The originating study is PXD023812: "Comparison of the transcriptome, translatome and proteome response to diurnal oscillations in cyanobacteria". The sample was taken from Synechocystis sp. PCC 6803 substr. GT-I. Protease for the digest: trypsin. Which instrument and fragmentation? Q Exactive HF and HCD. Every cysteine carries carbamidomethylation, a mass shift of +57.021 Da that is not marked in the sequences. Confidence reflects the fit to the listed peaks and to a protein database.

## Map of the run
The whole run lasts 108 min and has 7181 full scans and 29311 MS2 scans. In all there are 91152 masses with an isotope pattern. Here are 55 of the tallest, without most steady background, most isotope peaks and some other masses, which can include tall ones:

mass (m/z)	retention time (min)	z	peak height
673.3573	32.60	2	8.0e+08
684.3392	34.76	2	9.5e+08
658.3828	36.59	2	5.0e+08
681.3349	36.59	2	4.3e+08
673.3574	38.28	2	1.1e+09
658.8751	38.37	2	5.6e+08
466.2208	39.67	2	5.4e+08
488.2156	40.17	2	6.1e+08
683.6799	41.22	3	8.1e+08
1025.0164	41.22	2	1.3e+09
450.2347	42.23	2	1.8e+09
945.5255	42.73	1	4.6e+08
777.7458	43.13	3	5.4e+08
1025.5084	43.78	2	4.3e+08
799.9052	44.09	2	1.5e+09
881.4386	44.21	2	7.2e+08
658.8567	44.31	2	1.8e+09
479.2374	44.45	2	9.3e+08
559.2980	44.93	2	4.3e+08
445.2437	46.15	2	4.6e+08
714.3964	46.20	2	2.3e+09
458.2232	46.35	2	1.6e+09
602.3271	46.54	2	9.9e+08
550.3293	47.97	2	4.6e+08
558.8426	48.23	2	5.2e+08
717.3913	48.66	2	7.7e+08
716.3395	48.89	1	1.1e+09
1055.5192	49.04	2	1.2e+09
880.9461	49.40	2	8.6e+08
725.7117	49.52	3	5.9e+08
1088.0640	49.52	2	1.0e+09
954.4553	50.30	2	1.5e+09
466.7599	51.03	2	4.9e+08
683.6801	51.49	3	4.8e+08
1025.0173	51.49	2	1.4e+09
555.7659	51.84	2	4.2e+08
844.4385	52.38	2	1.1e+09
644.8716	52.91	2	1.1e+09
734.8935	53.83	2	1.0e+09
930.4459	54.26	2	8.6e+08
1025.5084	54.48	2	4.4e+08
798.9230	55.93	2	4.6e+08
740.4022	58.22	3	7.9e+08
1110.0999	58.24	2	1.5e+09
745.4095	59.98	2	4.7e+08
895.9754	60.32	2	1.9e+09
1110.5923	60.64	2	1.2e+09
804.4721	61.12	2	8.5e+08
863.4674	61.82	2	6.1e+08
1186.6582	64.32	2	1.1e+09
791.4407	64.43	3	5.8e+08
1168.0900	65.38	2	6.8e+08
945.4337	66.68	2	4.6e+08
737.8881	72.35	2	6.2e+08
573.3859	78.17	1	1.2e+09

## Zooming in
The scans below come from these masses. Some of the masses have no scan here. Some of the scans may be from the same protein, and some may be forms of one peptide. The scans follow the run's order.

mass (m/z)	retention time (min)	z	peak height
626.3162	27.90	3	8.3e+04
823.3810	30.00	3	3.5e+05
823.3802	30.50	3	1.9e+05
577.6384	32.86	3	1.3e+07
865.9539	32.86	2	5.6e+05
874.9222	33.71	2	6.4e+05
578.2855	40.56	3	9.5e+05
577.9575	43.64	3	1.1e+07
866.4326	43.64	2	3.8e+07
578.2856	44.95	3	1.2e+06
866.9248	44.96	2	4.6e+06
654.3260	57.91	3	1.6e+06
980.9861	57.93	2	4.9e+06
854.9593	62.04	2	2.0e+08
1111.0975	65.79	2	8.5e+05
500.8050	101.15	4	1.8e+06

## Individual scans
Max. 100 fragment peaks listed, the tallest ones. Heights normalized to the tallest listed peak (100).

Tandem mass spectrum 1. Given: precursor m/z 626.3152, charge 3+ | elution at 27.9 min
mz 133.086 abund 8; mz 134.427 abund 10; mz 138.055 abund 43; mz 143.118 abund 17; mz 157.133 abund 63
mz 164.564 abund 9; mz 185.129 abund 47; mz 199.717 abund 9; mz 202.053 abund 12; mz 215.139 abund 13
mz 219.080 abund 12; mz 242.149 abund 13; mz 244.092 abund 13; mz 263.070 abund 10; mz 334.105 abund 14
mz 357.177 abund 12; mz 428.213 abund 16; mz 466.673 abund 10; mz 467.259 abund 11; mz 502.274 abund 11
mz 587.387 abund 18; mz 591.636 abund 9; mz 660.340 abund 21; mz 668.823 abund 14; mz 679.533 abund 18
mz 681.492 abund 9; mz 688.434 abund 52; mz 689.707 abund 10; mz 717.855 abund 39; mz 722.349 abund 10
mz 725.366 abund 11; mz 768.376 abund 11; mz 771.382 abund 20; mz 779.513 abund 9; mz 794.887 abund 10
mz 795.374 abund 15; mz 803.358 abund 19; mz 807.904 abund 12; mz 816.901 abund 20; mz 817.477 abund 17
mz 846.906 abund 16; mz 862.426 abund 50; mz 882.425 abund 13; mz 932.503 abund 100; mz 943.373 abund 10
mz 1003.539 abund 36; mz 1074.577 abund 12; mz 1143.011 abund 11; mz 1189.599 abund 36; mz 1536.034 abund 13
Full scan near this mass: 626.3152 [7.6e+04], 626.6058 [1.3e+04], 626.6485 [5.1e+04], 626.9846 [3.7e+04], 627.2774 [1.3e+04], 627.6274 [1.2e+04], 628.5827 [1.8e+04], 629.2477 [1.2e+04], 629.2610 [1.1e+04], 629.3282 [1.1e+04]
Ions assigned: y6 = 587.39, y7 +T = 688.43, y8 +E = 817.48, y9 +N(deam) = 932.50, y10 +A = 1003.54, y10++ = 502.27, y11 +A = 1074.58, y12 +D = 1189.60, y13++ +M(ox) = 668.82, y14++ +I = 725.37, y16++ +NE = 846.91, y17++ +A = 882.43, b2 +LA = 185.13, b4 +NE = 428.21, b7 +IM(ox)D = 803.36, a2 = 157.13, internal-NE = 244.09, internal-M(ox)D = 263.07, internal-M(ox)DA = 334.11, internal-NEI = 357.18
Peptide candidates: {"LANEIM(ox)DAAN(deam)ETGAAIKK": "very strong, 99%"}

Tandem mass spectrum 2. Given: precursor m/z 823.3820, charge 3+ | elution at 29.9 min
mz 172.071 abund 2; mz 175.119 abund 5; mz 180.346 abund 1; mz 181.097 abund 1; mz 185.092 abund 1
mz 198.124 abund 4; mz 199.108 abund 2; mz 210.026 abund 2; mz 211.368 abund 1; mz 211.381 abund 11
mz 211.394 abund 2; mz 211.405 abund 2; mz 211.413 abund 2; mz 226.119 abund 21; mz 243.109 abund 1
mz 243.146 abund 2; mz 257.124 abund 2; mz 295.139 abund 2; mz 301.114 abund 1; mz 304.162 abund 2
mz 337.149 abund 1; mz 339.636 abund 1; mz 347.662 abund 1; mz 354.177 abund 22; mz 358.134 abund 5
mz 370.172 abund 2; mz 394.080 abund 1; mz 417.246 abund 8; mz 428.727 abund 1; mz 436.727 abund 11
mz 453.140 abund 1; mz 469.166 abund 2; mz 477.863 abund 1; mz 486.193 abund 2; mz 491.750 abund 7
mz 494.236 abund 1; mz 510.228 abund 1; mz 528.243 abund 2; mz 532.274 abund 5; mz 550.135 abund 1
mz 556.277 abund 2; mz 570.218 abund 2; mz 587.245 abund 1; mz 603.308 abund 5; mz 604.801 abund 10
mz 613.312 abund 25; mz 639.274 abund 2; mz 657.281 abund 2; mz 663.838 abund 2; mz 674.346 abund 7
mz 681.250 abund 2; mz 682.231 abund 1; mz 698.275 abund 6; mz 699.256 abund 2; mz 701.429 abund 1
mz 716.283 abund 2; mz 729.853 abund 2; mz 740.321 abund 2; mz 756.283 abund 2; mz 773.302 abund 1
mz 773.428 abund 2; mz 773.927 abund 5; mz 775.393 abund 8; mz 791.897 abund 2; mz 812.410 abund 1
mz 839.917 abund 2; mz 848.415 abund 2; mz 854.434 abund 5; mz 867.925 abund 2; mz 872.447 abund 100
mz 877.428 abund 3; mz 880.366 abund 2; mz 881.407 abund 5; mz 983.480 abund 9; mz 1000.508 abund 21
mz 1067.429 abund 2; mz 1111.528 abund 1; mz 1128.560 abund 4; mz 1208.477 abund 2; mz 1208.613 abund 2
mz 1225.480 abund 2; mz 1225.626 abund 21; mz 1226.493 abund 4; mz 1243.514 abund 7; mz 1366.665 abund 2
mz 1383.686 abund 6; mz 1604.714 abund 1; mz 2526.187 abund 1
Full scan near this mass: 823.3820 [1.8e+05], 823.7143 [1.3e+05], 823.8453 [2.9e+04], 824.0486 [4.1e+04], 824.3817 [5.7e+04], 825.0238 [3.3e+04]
Ions assigned: y1 +R = 175.12, y2 +E = 304.16, y3 +L = 417.25, y4 +D = 532.27, y5 +A = 603.31, y6 +A = 674.35, y7 +T = 775.39, y8 +P = 872.45, y8++ = 436.73, y9 +Q = 1000.51, y10 +Q = 1128.56, y11 +P = 1225.63, y11++ = 613.31, y12++ +T = 663.84, y13 +G = 1383.69, y16++ +PSQ = 848.42, b2 +GN = 172.07, b3 +A = 243.11, b4 +N(deam) = 358.13, b5 +Q = 486.19, b6 +T = 587.25, b7 +E = 716.28, b8 +G = 773.30, b13 = 1243.51, y8-H2O = 854.43, y9-NH3 = 983.48, y9-H2O++ = 491.75, y10-NH3 = 1111.53, y10-NH3++ = 556.28, y11-NH3++ = 604.80, y13-NH3 = 1366.67, y16-NH3++ = 839.92, y17-H2O++ = 867.93, b5-NH3 = 469.17, b6-NH3 = 570.22, b7-H2O = 698.28, b7-NH3 = 699.26, b8-NH3 = 756.28, b11-H2O = 1067.43, b13-NH3 = 1226.49, internal-TP-H2O = 181.10, internal-PS = 185.09, internal-PQ-CO = 198.12, internal-TP = 199.11, internal-PQ = 226.12, internal-QQ = 257.12, internal-NAN(deam) = 301.11, internal-PQQ = 354.18, internal-GPSQ = 370.17
Peptide candidates: {"GNAN(deam)QTEGPSQGTPQQPTAADLER": "strong, 95%"}

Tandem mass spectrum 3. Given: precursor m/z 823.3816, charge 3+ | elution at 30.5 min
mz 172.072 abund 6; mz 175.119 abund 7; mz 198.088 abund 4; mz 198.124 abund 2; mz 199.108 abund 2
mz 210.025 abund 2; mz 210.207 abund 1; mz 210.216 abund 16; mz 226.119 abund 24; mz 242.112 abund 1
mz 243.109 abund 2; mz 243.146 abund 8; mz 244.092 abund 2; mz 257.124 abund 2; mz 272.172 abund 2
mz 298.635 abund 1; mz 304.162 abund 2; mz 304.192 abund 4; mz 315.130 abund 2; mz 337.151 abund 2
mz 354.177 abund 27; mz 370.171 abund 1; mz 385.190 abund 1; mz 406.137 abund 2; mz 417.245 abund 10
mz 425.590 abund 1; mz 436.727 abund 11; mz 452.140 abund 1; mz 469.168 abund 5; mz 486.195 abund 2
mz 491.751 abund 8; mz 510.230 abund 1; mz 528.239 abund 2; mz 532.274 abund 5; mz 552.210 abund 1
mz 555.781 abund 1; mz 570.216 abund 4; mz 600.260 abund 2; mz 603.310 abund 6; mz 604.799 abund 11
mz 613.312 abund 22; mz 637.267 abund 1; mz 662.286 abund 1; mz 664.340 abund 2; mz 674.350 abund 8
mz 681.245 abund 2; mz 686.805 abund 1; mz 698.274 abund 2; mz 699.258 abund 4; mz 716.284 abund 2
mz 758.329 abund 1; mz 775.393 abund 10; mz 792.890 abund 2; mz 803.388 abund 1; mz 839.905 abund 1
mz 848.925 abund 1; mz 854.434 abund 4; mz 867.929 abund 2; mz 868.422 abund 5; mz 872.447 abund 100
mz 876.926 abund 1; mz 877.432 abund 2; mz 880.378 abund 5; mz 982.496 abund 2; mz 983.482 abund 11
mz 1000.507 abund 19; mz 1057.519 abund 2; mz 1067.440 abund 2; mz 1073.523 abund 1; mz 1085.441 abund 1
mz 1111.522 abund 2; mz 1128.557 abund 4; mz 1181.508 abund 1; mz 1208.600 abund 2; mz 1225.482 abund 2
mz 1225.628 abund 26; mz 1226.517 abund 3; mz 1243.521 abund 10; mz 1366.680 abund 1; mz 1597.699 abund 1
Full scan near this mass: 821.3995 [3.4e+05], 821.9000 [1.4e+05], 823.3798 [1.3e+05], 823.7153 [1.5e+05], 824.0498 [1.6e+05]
Same precursor as scan 2. Shared peaks include that scan's y6, y7, y8, y8++, y9, y10, y11 and y11++.
Ions assigned: y1 +R = 175.12, y2 +E = 304.16, y3 +L = 417.25, y4 +D = 532.27, y5 +A = 603.31, y6 +A = 674.35, y7 +T = 775.39, y8 +P = 872.45, y8++ = 436.73, y9 +Q = 1000.51, y10 +Q = 1128.56, y11 +P = 1225.63, y11++ = 613.31, y17++ = 876.93, b2 +GN = 172.07, b3 +A = 243.11, b5 +N(deam)Q = 486.20, b7 +TE = 716.28, b11 = 1085.44, b13 +GT = 1243.52, y8-H2O = 854.43, y9-H2O = 982.50, y9-NH3 = 983.48, y9-H2O++ = 491.75, y10-H2O++ = 555.78, y11-NH3 = 1208.60, y11-NH3++ = 604.80, y16-NH3++ = 839.91, y17-H2O++ = 867.93, y17-NH3++ = 868.42, b5-NH3 = 469.17, b6-NH3 = 570.22, b7-H2O = 698.27, b7-NH3 = 699.26, b11-H2O = 1067.44, internal-PQ-CO = 198.12, internal-TP = 199.11, internal-PQ = 226.12, internal-GPS = 242.11, internal-N(deam)Q = 244.09, internal-QQ = 257.12, internal-AN(deam)Q = 315.13, internal-PQQ = 354.18, internal-GPSQ = 370.17, y17++ isotope = 877.43
Peptide candidates: {"GNAN(deam)QTEGPSQGTPQQPTAADLER": "moderate, 75%", "GNANQ(deam)TEGPSQGTPQQPTAADLER": "very weak, 15%", "GN(deam)ANQTEGPSQGTPQQPTAADLER": "very weak, 10%"}
Too few site-determining ions to place the modification firmly.

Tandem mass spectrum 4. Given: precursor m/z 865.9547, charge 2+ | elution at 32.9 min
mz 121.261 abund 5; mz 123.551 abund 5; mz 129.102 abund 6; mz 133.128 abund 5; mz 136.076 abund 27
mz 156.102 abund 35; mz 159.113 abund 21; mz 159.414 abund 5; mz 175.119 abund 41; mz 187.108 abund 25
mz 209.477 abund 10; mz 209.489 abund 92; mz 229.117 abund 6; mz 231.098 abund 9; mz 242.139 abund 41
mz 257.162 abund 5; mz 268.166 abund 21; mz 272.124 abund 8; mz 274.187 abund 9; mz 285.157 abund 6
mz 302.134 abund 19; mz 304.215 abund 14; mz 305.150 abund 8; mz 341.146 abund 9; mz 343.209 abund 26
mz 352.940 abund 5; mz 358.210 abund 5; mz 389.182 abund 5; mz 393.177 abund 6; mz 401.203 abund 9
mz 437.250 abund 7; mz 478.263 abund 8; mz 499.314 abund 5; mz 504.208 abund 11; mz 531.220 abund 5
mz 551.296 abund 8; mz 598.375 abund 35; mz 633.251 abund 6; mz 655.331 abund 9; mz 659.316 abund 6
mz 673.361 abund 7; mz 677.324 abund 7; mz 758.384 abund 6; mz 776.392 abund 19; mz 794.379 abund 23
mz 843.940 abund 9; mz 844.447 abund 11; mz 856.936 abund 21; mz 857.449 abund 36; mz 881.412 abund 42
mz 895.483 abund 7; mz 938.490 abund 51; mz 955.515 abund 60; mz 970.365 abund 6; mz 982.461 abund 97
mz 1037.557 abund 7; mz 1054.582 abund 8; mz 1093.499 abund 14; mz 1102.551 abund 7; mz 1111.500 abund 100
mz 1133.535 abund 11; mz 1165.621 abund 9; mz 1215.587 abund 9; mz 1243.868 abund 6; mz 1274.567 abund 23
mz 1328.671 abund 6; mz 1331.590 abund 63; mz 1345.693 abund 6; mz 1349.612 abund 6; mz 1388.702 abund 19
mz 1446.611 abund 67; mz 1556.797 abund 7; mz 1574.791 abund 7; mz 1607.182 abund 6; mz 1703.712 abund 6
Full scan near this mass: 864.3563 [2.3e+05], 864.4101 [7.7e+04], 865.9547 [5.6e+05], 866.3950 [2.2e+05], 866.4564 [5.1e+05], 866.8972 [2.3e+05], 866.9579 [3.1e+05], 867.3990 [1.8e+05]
Ions assigned: y1 +R = 175.12, y3 +PA = 343.21, y4 +R = 499.31, y5 +V = 598.38, y8 +PME = 955.52, y8++ = 478.26, y9 +V = 1054.58, y11 +YQ = 1345.69, y11++ = 673.36, y14 +GAT = 1574.79, b4 = 285.16, b7 +TYQ = 677.32, b8 +V = 776.39, b11 +PME = 1133.54, b13 +VR = 1388.70, b15 +PA = 1556.80, y8-NH3 = 938.49, y9-NH3 = 1037.56, y10-NH3 = 1165.62, y11-NH3 = 1328.67, b7-H2O = 659.32, b8-H2O = 758.38, b12-NH3 = 1215.59, a2 = 129.10, a4 = 257.16, precursor-H2O++ = 856.94, precursor-NH3++ = 857.45, internal-TYQ = 393.18, imm Y = 136.08
Peptide candidates: {"VGGATYQVPMEVRPAR": "very strong, 99%"}

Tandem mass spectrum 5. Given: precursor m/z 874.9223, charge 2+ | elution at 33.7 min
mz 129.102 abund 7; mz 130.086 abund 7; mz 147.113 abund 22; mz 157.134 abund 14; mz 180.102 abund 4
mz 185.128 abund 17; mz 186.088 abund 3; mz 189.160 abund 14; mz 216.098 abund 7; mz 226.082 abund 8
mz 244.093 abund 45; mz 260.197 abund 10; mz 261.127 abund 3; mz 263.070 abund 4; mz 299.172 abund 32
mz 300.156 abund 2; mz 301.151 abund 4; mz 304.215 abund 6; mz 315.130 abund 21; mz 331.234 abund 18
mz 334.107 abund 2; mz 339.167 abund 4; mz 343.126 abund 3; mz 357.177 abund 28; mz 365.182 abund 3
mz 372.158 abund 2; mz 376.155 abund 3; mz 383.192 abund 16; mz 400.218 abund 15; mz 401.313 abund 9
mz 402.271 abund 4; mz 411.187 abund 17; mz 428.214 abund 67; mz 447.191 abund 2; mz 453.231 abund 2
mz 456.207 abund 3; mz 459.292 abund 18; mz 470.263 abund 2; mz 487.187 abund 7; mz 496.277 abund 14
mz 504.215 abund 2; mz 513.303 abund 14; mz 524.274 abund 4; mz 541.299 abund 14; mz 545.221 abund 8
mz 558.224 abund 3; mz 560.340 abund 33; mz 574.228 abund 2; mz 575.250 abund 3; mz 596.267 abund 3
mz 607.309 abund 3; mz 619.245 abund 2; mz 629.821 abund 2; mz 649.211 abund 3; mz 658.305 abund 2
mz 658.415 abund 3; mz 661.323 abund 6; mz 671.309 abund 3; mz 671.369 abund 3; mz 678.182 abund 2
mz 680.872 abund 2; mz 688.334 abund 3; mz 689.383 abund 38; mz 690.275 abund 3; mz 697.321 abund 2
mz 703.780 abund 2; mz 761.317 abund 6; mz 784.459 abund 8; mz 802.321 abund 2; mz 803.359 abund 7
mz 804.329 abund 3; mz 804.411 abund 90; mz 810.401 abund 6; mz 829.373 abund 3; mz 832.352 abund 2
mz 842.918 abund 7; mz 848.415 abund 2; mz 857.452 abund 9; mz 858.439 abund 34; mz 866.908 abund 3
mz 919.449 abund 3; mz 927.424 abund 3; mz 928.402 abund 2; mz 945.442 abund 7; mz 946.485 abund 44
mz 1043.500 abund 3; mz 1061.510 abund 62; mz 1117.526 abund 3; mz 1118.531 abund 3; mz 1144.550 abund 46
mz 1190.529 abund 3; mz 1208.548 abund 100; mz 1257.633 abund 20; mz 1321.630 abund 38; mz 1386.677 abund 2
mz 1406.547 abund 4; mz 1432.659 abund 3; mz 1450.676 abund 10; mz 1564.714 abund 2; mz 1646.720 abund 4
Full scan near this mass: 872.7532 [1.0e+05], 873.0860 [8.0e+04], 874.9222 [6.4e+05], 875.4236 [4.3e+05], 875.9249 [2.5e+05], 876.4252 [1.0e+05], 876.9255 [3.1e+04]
Relative to scan 1, the neutral mass is about 128.09 Da lighter. Recurring here: that scan's b2, b4 and b7. Shifted by that mass: scan 1's y6 to 459.29 (y5 here), y7 to 560.34 (y6 here), y8 to 689.38 (y7 here), y9 to 804.41 (y8 here), y11 to 946.49 (y10 here).
Ions assigned: y1 +K = 147.11, y2 +I = 260.20, y3 +A = 331.23, y4 +A = 402.27, y5 +G = 459.29, y6 +T = 560.34, y7 +E = 689.38, y8 +N(deam) = 804.41, y10 +AA = 946.49, y11 +D = 1061.51, y12 +M(ox) = 1208.55, y13 +I = 1321.63, y13++ = 661.32, y14 +E = 1450.68, y15 +N = 1564.71, b2 +LA = 185.13, b3 +N = 299.17, b4 +E = 428.21, b5 +I = 541.30, b6 +M(ox) = 688.33, b7 +D = 803.36, b9 +AA = 945.44, y1-H2O = 129.10, y1-NH3 = 130.09, y7-H2O = 671.37, y11-H2O = 1043.50, y12-CH4SO = 1144.55, y12-H2O = 1190.53, y12-NH3++ = 596.27, y13-CH4SO = 1257.63, y14-CH4SO = 1386.68, y14-H2O = 1432.66, b4-NH3 = 411.19, b5-NH3 = 524.27, b6-NH3 = 671.31, b8-CH4SO = 810.40, b9-H2O = 927.42, b9-NH3 = 928.40, a2 = 157.13, a4 = 400.22, a5 = 513.30, precursor-CH4SO++ = 842.92, internal-AN = 186.09, internal-NE-CO = 216.10, internal-NE-H2O = 226.08, internal-NE = 244.09, internal-IM(ox) = 261.13, internal-M(ox)D = 263.07, internal-TGAA = 301.15, internal-ANE = 315.13, internal-M(ox)DA = 334.11, internal-NEI-H2O = 339.17, internal-NEI = 357.18, internal-IM(ox)D = 376.16, internal-IM(ox)DA = 447.19, internal-NEIM(ox) = 504.22
Peptide candidates: {"LANEIM(ox)DAAN(deam)ETGAAIK": "very strong, 99%"}

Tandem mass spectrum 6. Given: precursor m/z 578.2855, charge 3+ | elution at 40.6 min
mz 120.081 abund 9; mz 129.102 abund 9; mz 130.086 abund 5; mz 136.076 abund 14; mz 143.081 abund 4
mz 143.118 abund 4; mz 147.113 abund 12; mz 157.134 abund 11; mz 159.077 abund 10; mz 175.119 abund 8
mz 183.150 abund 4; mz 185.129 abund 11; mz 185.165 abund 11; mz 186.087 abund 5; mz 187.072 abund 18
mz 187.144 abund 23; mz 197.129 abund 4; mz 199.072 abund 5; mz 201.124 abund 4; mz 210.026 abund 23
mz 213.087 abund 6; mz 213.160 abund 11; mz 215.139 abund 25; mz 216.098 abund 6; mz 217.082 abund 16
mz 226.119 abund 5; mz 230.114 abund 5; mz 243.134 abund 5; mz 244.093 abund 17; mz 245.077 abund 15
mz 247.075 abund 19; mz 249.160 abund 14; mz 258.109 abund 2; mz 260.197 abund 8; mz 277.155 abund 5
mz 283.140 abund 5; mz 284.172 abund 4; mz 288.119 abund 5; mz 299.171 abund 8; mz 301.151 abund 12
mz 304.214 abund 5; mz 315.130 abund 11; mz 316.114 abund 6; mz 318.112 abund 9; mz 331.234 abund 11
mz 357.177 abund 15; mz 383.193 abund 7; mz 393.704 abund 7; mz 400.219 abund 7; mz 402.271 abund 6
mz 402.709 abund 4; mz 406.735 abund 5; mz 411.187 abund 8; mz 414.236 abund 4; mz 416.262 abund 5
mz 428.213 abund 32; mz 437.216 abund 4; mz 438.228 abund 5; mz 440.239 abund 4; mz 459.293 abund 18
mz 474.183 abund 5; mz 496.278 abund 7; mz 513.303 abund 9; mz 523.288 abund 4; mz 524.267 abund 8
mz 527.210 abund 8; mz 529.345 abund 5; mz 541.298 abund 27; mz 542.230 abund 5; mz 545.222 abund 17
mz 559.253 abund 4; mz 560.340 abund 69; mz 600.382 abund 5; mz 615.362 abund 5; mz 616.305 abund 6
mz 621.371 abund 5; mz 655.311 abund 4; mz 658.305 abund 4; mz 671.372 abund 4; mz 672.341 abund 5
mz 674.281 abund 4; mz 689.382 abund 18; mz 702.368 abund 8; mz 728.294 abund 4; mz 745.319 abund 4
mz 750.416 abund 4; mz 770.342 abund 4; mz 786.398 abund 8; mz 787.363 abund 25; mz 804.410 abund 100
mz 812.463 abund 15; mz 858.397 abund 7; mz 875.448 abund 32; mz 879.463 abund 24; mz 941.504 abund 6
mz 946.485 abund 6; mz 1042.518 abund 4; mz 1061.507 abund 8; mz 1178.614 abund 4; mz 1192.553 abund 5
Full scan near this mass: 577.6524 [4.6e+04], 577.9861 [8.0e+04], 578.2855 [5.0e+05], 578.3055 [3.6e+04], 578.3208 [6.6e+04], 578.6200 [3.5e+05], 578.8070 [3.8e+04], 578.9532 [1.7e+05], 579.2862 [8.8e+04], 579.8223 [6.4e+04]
Compared with scan 5, this peptide measures about 16.00 Da lighter. The peaks in common include scan 5's y3, y4, y5, y6, y7, y8, y10 and y11. Shifted by that mass: scan 5's b6 to 672.34, b7 to 787.36, y12 to 1192.55.
Ions assigned: y1 +K = 147.11, y2 +I = 260.20, y3 +A = 331.23, y4 +A = 402.27, y5 +G = 459.29, y6 +T = 560.34, y7 +E = 689.38, y8 +N(deam) = 804.41, y8++ = 402.71, y9 +A = 875.45, y9++ = 438.23, y10 +A = 946.49, y11 +D = 1061.51, y12 +M = 1192.55, b2 +LA = 185.13, b3 +N = 299.17, b4 +E = 428.21, b5 +I = 541.30, b6 +M = 672.34, b7 +D = 787.36, b8 +A = 858.40, y1-H2O = 129.10, y1-NH3 = 130.09, y7-H2O = 671.37, y8-H2O = 786.40, y8-H2O++ = 393.70, b4-NH3 = 411.19, b5-H2O = 523.29, b5-NH3 = 524.27, b6-NH3 = 655.31, b7-NH3 = 770.34, a2 = 157.13, a4 = 400.22, a5 = 513.30, internal-AA = 143.08, internal-TG = 159.08, internal-AN = 186.09, internal-DA = 187.07, internal-EI-CO = 215.14, internal-NE-CO = 216.10, internal-N(deam)E-CO = 217.08, internal-TGA = 230.11, internal-EI = 243.13, internal-NE = 244.09, internal-N(deam)E = 245.08, internal-MD = 247.08, internal-DAA = 258.11, internal-ETG = 288.12, internal-TGAA = 301.15, internal-ANE = 315.13, internal-AN(deam)E = 316.11, internal-MDA = 318.11, internal-NEI = 357.18
Peptide candidates: {"LANEIMDAAN(deam)ETGAAIK": "very strong, 99%"}

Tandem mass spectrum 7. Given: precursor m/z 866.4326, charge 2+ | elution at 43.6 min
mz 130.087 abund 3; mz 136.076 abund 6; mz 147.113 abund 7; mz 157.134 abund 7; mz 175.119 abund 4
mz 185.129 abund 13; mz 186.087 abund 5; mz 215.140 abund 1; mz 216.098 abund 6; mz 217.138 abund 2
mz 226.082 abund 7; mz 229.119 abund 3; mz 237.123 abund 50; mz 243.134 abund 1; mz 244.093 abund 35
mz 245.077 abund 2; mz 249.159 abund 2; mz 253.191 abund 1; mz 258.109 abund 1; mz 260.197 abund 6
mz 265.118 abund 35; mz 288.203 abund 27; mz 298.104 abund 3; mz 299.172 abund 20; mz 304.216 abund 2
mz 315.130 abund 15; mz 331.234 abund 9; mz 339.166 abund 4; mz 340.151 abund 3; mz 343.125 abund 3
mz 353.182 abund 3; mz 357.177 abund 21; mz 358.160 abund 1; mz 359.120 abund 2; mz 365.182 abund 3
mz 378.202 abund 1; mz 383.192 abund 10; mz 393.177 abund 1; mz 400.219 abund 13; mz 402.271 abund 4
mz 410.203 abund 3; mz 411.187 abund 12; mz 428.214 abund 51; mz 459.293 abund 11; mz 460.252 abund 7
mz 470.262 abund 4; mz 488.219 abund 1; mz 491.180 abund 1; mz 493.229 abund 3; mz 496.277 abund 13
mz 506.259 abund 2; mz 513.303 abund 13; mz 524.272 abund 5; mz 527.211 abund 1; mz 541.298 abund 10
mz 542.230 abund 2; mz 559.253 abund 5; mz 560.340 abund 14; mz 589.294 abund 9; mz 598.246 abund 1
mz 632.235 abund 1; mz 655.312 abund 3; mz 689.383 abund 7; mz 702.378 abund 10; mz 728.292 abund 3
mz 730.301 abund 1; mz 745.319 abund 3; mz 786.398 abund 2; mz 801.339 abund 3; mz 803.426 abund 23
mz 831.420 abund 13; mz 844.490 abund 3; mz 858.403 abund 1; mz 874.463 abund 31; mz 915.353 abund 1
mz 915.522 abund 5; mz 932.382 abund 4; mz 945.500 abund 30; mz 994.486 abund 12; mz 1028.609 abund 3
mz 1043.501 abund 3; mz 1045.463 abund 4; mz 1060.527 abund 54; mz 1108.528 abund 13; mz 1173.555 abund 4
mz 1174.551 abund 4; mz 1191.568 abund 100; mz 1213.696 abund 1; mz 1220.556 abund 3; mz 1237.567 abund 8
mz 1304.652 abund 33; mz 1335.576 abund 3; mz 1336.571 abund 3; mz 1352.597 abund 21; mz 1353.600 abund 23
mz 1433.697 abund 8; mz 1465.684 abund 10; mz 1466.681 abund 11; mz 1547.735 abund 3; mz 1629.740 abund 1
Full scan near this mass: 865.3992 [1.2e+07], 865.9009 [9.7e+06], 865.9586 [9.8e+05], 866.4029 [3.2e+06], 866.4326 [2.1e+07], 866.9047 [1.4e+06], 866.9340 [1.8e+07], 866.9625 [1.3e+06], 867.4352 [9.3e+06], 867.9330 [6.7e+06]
Against scan 6, the neutral mass is about 0.98 Da lighter. Shared peaks include that scan's b8, y1, y2, y3, y4, y5, y6 and y7. Moved by the same mass: that scan's y8 to 803.43, y9 to 874.46, y10 to 945.50, y11 to 1060.53, y12 to 1191.57.
Ions assigned: y1 +K = 147.11, y2 +I = 260.20, y3 +A = 331.23, y4 +A = 402.27, y5 +G = 459.29, y6 +T = 560.34, y7 +E = 689.38, y8 +N = 803.43, y9 +A = 874.46, y10 +A = 945.50, y11 +D = 1060.53, y12 +M = 1191.57, y13 +I = 1304.65, y14 +E = 1433.70, y15 +N = 1547.74, b2 +LA = 185.13, b3 +N = 299.17, b4 +E = 428.21, b5 +I = 541.30, b8 +MDA = 858.40, y1-NH3 = 130.09, y8-NH3 = 786.40, y12-H2O = 1173.56, y12-NH3 = 1174.55, b4-H2O = 410.20, b4-NH3 = 411.19, b5-NH3 = 524.27, b6-NH3 = 655.31, a2 = 157.13, a4 = 400.22, a5 = 513.30, internal-AN = 186.09, internal-EI-CO = 215.14, internal-NE-CO = 216.10, internal-NE-H2O = 226.08, internal-EI = 243.13, internal-NE = 244.09, internal-DAA = 258.11, internal-ANE = 315.13, internal-NEI-H2O = 339.17, internal-NEI = 357.18, internal-NEIM = 488.22
Peptide candidates: {"LANEIMDAANETGAAIK": "very strong, 99%"}
Likely co-fragmented peptide: TYIDENYEIEGDLR, 2+, precursor 865.40. Ions: y1 = 175.12, b2 = 265.12, y2 = 288.20, b3 = 378.20, y4 = 460.25, b4 = 493.23, y5 = 589.29, y6 = 702.38, y7 = 831.42, y8 = 994.49, y9 = 1108.53, y10 = 1237.57, y11 = 1352.60, y12 = 1465.68

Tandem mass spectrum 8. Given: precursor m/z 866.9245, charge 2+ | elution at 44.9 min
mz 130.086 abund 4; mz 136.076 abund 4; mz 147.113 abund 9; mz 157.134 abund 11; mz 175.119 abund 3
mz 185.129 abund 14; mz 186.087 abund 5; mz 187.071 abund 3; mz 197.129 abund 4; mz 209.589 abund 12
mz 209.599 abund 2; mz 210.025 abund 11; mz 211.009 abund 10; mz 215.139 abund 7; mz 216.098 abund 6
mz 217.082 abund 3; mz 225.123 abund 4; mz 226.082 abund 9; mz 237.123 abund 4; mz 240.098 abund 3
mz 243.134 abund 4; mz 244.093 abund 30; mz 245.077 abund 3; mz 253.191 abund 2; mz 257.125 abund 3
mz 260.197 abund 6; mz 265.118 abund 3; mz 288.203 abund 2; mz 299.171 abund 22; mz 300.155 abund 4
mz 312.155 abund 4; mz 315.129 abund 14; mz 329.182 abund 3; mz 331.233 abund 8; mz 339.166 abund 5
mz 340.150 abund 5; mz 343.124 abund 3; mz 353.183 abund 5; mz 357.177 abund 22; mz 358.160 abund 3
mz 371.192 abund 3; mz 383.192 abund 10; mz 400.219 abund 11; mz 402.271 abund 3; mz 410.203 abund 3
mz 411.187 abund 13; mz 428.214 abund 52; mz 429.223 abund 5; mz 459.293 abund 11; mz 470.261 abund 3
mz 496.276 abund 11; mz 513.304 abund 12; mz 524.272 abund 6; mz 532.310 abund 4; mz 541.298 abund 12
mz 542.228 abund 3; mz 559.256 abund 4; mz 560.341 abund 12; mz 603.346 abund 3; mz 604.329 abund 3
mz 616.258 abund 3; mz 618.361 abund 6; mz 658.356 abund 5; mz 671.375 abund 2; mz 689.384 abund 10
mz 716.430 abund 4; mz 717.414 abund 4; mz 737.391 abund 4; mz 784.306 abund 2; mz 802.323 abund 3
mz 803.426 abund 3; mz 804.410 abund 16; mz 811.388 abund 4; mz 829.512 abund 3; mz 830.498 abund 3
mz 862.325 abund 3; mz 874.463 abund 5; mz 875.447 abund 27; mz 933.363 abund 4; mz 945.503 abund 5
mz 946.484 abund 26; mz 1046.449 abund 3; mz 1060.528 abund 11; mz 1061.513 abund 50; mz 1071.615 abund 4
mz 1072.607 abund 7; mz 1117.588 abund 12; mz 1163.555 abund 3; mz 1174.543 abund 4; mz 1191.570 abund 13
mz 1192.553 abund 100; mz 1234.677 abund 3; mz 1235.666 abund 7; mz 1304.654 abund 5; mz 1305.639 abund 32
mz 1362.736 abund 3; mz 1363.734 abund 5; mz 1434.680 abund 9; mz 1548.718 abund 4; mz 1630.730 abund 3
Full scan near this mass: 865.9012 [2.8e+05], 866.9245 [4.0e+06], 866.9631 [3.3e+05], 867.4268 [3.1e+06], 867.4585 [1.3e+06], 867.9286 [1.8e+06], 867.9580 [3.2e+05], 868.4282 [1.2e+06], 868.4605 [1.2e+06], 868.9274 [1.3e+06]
The same neutral mass as scan 6, at another charge, but 4 min later. The peaks in common include that scan's y5, y6, y7, y8, y9, y10, y11 and y12.
Ions assigned: y1 +K = 147.11, y2 +I = 260.20, y3 +A = 331.23, y4 +A = 402.27, y5 +G = 459.29, y6 +T = 560.34, y7 +E = 689.38, y8 +N(deam) = 804.41, y9 +A = 875.45, y10 +A = 946.48, y11 +D = 1061.51, y12 +M = 1192.55, y13 +I = 1305.64, y14 +E = 1434.68, y15 +N = 1548.72, b2 +LA = 185.13, b3 +N = 299.17, b4 +E = 428.21, b5 +I = 541.30, y1-NH3 = 130.09, y7-H2O = 671.38, y9-H2O++ = 429.22, y12-H2O = 1174.54, b4-H2O = 410.20, b4-NH3 = 411.19, b5-NH3 = 524.27, a2 = 157.13, a4 = 400.22, a5 = 513.30, internal-AN = 186.09, internal-DA = 187.07, internal-EI-CO = 215.14, internal-NE-CO = 216.10, internal-N(deam)E-CO = 217.08, internal-EI-H2O = 225.12, internal-NE-H2O = 226.08, internal-EI = 243.13, internal-NE = 244.09, internal-N(deam)E = 245.08, internal-ANE = 315.13, internal-NEI-H2O = 339.17, internal-NEI = 357.18
Peptide candidates: {"LANEIMDAAN(deam)ETGAAIK": "very strong, 99%"}

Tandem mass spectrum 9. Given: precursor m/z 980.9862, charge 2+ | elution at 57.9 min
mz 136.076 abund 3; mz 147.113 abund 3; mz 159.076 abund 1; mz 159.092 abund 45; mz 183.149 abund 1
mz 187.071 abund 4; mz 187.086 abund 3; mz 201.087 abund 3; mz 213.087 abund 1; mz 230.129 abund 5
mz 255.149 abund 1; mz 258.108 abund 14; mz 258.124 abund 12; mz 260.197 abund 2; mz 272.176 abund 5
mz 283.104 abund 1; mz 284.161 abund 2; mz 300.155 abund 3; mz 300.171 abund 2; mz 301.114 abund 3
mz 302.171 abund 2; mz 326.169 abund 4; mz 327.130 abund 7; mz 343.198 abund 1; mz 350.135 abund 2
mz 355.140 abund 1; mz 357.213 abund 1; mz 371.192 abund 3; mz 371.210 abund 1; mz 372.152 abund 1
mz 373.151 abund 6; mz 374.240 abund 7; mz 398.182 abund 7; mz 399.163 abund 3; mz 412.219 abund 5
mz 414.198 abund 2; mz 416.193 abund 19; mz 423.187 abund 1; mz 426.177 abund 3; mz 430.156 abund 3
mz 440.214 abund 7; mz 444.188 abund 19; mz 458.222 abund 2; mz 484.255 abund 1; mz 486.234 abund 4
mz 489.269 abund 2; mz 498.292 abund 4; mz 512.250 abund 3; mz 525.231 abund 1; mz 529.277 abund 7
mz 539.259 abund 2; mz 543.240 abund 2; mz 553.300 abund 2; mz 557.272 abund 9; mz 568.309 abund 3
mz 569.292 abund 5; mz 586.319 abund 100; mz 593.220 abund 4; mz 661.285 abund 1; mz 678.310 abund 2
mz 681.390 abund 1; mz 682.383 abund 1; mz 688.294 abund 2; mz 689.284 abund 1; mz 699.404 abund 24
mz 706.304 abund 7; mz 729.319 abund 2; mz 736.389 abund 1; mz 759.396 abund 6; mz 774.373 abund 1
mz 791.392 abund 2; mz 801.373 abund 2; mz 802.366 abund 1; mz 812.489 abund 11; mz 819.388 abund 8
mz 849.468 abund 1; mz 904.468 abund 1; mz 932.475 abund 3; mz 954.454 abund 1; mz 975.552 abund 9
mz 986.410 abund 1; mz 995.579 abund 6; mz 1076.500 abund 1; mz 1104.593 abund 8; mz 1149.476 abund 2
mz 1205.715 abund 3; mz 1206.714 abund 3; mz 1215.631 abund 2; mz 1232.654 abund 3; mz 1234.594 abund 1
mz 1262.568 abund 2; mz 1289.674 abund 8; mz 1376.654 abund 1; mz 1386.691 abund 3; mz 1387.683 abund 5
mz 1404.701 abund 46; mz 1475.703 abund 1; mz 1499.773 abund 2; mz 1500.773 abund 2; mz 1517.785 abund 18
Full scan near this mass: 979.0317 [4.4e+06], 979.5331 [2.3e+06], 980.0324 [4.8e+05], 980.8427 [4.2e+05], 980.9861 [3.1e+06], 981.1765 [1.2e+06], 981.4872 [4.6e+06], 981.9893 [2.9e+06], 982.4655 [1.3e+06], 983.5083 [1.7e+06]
Ions assigned: y1 +K = 147.11, y2 +L = 260.20, y3 +N = 374.24, y4 +D = 489.27, y5 +P = 586.32, y6 +L = 699.40, y7 +L = 812.49, y8 +Y = 975.55, y9 +E = 1104.59, y10 +Q = 1232.65, y11 +G = 1289.67, y12 +N(deam) = 1404.70, y13 +L = 1517.79, y13++ = 759.40, b2 +AD = 187.07, b3 +A = 258.11, b4 +W = 444.19, b5 +L = 557.27, b7 +N(deam)G = 729.32, b10 +QEY = 1149.48, b11 +L = 1262.57, y3-NH3 = 357.21, y5-H2O = 568.31, y5-NH3 = 569.29, y6-H2O = 681.39, y6-NH3 = 682.38, y10-NH3 = 1215.63, y12-H2O = 1386.69, y12-NH3 = 1387.68, y13-H2O = 1499.77, b4-H2O = 426.18, b5-H2O = 539.26, a2 = 159.08, a4 = 416.19, a5 = 529.28, internal-PD = 213.09, internal-AW-CO = 230.13, internal-AW = 258.12, internal-WL-CO = 272.18, internal-WL = 300.17, internal-N(deam)GQ = 301.11, internal-LPD = 326.17, internal-PDN = 327.13, internal-AWL = 371.21, internal-DAW = 373.15, internal-LN(deam)GQ = 414.20, internal-N(deam)GQE = 430.16, internal-LPDN = 440.21, internal-DAWL = 486.23, imm Y = 136.08, imm W = 159.09, y13-H2O isotope = 1500.77
Peptide candidates: {"ADAWLN(deam)GQEYLLPDNLK": "very strong, 99%"}

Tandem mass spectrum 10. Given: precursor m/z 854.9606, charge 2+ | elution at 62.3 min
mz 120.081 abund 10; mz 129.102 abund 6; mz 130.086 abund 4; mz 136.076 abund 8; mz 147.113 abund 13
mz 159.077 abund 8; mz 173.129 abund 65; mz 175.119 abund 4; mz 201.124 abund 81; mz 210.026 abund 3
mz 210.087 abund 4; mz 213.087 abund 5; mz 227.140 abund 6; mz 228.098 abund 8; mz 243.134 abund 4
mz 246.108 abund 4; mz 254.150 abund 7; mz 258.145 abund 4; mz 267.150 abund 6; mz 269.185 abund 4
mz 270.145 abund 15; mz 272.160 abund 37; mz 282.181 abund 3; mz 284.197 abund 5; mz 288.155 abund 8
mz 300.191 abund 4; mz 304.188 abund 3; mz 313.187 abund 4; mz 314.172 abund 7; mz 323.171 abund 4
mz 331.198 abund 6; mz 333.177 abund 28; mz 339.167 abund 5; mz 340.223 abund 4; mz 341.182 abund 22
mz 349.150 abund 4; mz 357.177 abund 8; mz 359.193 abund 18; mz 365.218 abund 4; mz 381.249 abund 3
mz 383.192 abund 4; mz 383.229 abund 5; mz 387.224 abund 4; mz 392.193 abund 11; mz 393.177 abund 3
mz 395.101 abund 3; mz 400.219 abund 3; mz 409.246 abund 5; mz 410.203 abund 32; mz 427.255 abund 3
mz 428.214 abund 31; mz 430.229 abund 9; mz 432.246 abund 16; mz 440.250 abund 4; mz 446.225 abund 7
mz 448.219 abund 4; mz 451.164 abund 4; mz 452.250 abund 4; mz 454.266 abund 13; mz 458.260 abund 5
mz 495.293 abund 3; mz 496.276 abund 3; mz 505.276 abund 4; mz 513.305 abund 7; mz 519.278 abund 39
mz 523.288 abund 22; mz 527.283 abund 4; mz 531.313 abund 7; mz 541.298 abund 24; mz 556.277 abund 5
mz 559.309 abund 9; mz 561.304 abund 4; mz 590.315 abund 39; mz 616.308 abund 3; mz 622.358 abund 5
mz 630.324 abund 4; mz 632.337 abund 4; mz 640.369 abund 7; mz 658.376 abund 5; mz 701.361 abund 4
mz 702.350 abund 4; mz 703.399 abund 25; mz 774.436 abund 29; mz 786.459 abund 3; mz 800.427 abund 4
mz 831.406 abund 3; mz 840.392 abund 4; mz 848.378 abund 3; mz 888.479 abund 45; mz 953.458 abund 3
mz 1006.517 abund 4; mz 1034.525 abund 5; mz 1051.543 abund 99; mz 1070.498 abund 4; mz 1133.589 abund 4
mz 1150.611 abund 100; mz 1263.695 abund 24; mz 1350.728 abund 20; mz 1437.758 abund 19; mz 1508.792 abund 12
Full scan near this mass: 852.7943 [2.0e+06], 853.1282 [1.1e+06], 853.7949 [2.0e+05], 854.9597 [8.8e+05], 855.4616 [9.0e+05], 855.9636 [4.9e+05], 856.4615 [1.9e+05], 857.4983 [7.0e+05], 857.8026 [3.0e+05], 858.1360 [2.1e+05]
Ions assigned: y1 +K = 147.11, y3 +GE = 333.18, y4 +V = 432.25, y5 +S = 519.28, y6 +A = 590.32, y7 +L = 703.40, y8 +A = 774.44, y9 +N = 888.48, y10 +Y = 1051.54, y11 +V = 1150.61, y12 +I = 1263.70, y13 +S = 1350.73, y14 +S = 1437.76, y15 +A = 1508.79, b2 +SL = 201.12, b3 +A = 272.16, b4 +S = 359.19, b5 +S = 446.23, b6 +I = 559.31, b7 +V = 658.38, b10 +YNA = 1006.52, y1-H2O = 129.10, y1-NH3 = 130.09, y2-H2O = 258.15, y10-NH3 = 1034.53, y11-NH3 = 1133.59, b3-H2O = 254.15, b4-H2O = 341.18, b5-H2O = 428.21, b6-H2O = 541.30, b7-H2O = 640.37, a2 = 173.13, a4 = 331.20, a6 = 531.31, internal-AS = 159.08, internal-ASS-H2O = 228.10, internal-ASS = 246.11, internal-SSI-H2O = 270.15, internal-SIV-H2O = 282.18, internal-SSI = 288.16, internal-SIV = 300.19, internal-YNA = 349.15, internal-SSIV = 387.22, internal-VYNA = 448.22, imm Y = 136.08
Peptide candidates: {"SLASSIVYNALASVGEK": "very strong, 99%"}

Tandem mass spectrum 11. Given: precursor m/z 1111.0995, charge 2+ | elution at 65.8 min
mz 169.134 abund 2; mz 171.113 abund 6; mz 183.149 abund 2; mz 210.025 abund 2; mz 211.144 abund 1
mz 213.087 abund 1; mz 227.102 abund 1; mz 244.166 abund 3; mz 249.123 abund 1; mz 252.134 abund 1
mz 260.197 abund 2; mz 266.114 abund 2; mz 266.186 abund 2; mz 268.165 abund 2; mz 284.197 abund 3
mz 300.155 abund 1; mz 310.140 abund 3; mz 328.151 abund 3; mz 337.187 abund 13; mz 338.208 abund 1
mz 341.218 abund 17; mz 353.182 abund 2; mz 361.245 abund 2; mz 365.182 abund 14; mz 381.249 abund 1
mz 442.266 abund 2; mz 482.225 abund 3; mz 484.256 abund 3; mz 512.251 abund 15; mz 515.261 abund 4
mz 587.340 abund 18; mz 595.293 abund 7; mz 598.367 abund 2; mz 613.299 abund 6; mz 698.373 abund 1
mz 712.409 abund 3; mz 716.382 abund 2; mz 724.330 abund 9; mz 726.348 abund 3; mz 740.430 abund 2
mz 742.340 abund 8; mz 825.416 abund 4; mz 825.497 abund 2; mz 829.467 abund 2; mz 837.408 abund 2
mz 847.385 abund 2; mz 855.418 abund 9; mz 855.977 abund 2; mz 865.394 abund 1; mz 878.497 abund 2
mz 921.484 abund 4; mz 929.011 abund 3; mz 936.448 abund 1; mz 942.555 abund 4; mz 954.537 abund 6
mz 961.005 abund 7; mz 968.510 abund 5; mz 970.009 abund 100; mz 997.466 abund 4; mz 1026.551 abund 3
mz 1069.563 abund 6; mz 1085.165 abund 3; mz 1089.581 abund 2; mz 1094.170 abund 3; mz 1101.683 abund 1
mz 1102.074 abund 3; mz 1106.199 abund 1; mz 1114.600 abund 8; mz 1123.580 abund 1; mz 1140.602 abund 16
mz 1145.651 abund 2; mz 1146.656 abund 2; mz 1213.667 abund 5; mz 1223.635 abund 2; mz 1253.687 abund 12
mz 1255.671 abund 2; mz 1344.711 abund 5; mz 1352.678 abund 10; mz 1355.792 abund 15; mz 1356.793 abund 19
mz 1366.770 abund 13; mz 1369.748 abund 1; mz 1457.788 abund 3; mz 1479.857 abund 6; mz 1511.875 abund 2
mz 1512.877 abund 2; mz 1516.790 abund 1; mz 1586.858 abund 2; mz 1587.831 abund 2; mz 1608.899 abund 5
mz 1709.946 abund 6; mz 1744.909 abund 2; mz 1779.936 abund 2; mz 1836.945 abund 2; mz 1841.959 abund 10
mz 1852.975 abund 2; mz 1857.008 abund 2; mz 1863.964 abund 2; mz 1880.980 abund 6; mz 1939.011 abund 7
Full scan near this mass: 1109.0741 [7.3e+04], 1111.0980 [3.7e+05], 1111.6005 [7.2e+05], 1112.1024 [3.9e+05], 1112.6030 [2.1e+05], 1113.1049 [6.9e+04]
Ions assigned: y2 +PK = 244.17, y3 +P = 341.22, y4 +T = 442.27, y5 +R = 598.37, y6 +N = 712.41, y7 +I = 825.50, y8 +E = 954.54, y9 +D = 1069.56, y10 +A = 1140.60, y11 +L = 1253.69, y12 +L = 1366.77, y13 +I = 1479.86, y13++ = 740.43, y14 +E = 1608.90, y15 +T = 1709.95, y16 +F = 1857.01, y16++ = 929.01, b3 +(pyro)-QGP = 266.11, b4 +V = 365.18, b5 +F = 512.25, b6 +T = 613.30, b7 +E = 742.34, b8 +I = 855.42, b9 +L = 968.51, b16 = 1779.94, b17 +T = 1880.98, y10-NH3 = 1123.58, b6-H2O = 595.29, b7-H2O = 724.33, b8-H2O = 837.41, b17-NH3 = 1863.96, a4 = 337.19, a5 = 484.26, a17 = 1852.98, internal-LAD = 300.16
Peptide candidates: {"(pyro)-QGPVFTEILLADEINRTPPK": "very strong, 99%"}

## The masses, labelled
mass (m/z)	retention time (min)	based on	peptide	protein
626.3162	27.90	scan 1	LANEIM(ox)DAAN(deam)ETGAAIKK	rpsG
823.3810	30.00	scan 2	GNAN(deam)QTEGPSQGTPQQPTAADLER	Sll0931 protein (P72868)
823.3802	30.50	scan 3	GNAN(deam)QTEGPSQGTPQQPTAADLER (site uncertain)	Sll0931 protein (P72868)
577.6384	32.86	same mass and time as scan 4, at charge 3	VGGATYQVPMEVRPAR	rpsG
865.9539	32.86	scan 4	VGGATYQVPMEVRPAR	rpsG
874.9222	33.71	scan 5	LANEIM(ox)DAAN(deam)ETGAAIK	rpsG
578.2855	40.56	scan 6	LANEIMDAAN(deam)ETGAAIK	rpsG
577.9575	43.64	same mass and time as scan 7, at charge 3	LANEIMDAANETGAAIK	rpsG
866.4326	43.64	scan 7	LANEIMDAANETGAAIK	rpsG
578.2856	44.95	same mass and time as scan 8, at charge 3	LANEIMDAAN(deam)ETGAAIK	rpsG
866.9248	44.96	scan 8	LANEIMDAAN(deam)ETGAAIK	rpsG
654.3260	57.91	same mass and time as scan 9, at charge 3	ADAWLN(deam)GQEYLLPDNLK	morR
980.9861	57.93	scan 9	ADAWLN(deam)GQEYLLPDNLK	morR
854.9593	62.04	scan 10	SLASSIVYNALASVGEK	rpsG
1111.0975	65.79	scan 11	(pyro)-QGPVFTEILLADEINRTPPK	morR
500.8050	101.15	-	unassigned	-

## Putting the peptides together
- Scans 1, 4, 5, 6, 7, 8 and 10: 4 peptides of Small ribosomal subunit protein uS7 (rpsG, P74229). These scans cover residues 37-53, 80-95 and 120-137 of its 156 residues.
- Scans 9 and 11: 2 peptides of MorR protein (morR, P72730). These scans cover residues 93-112 and 259-275 of its 314 residues.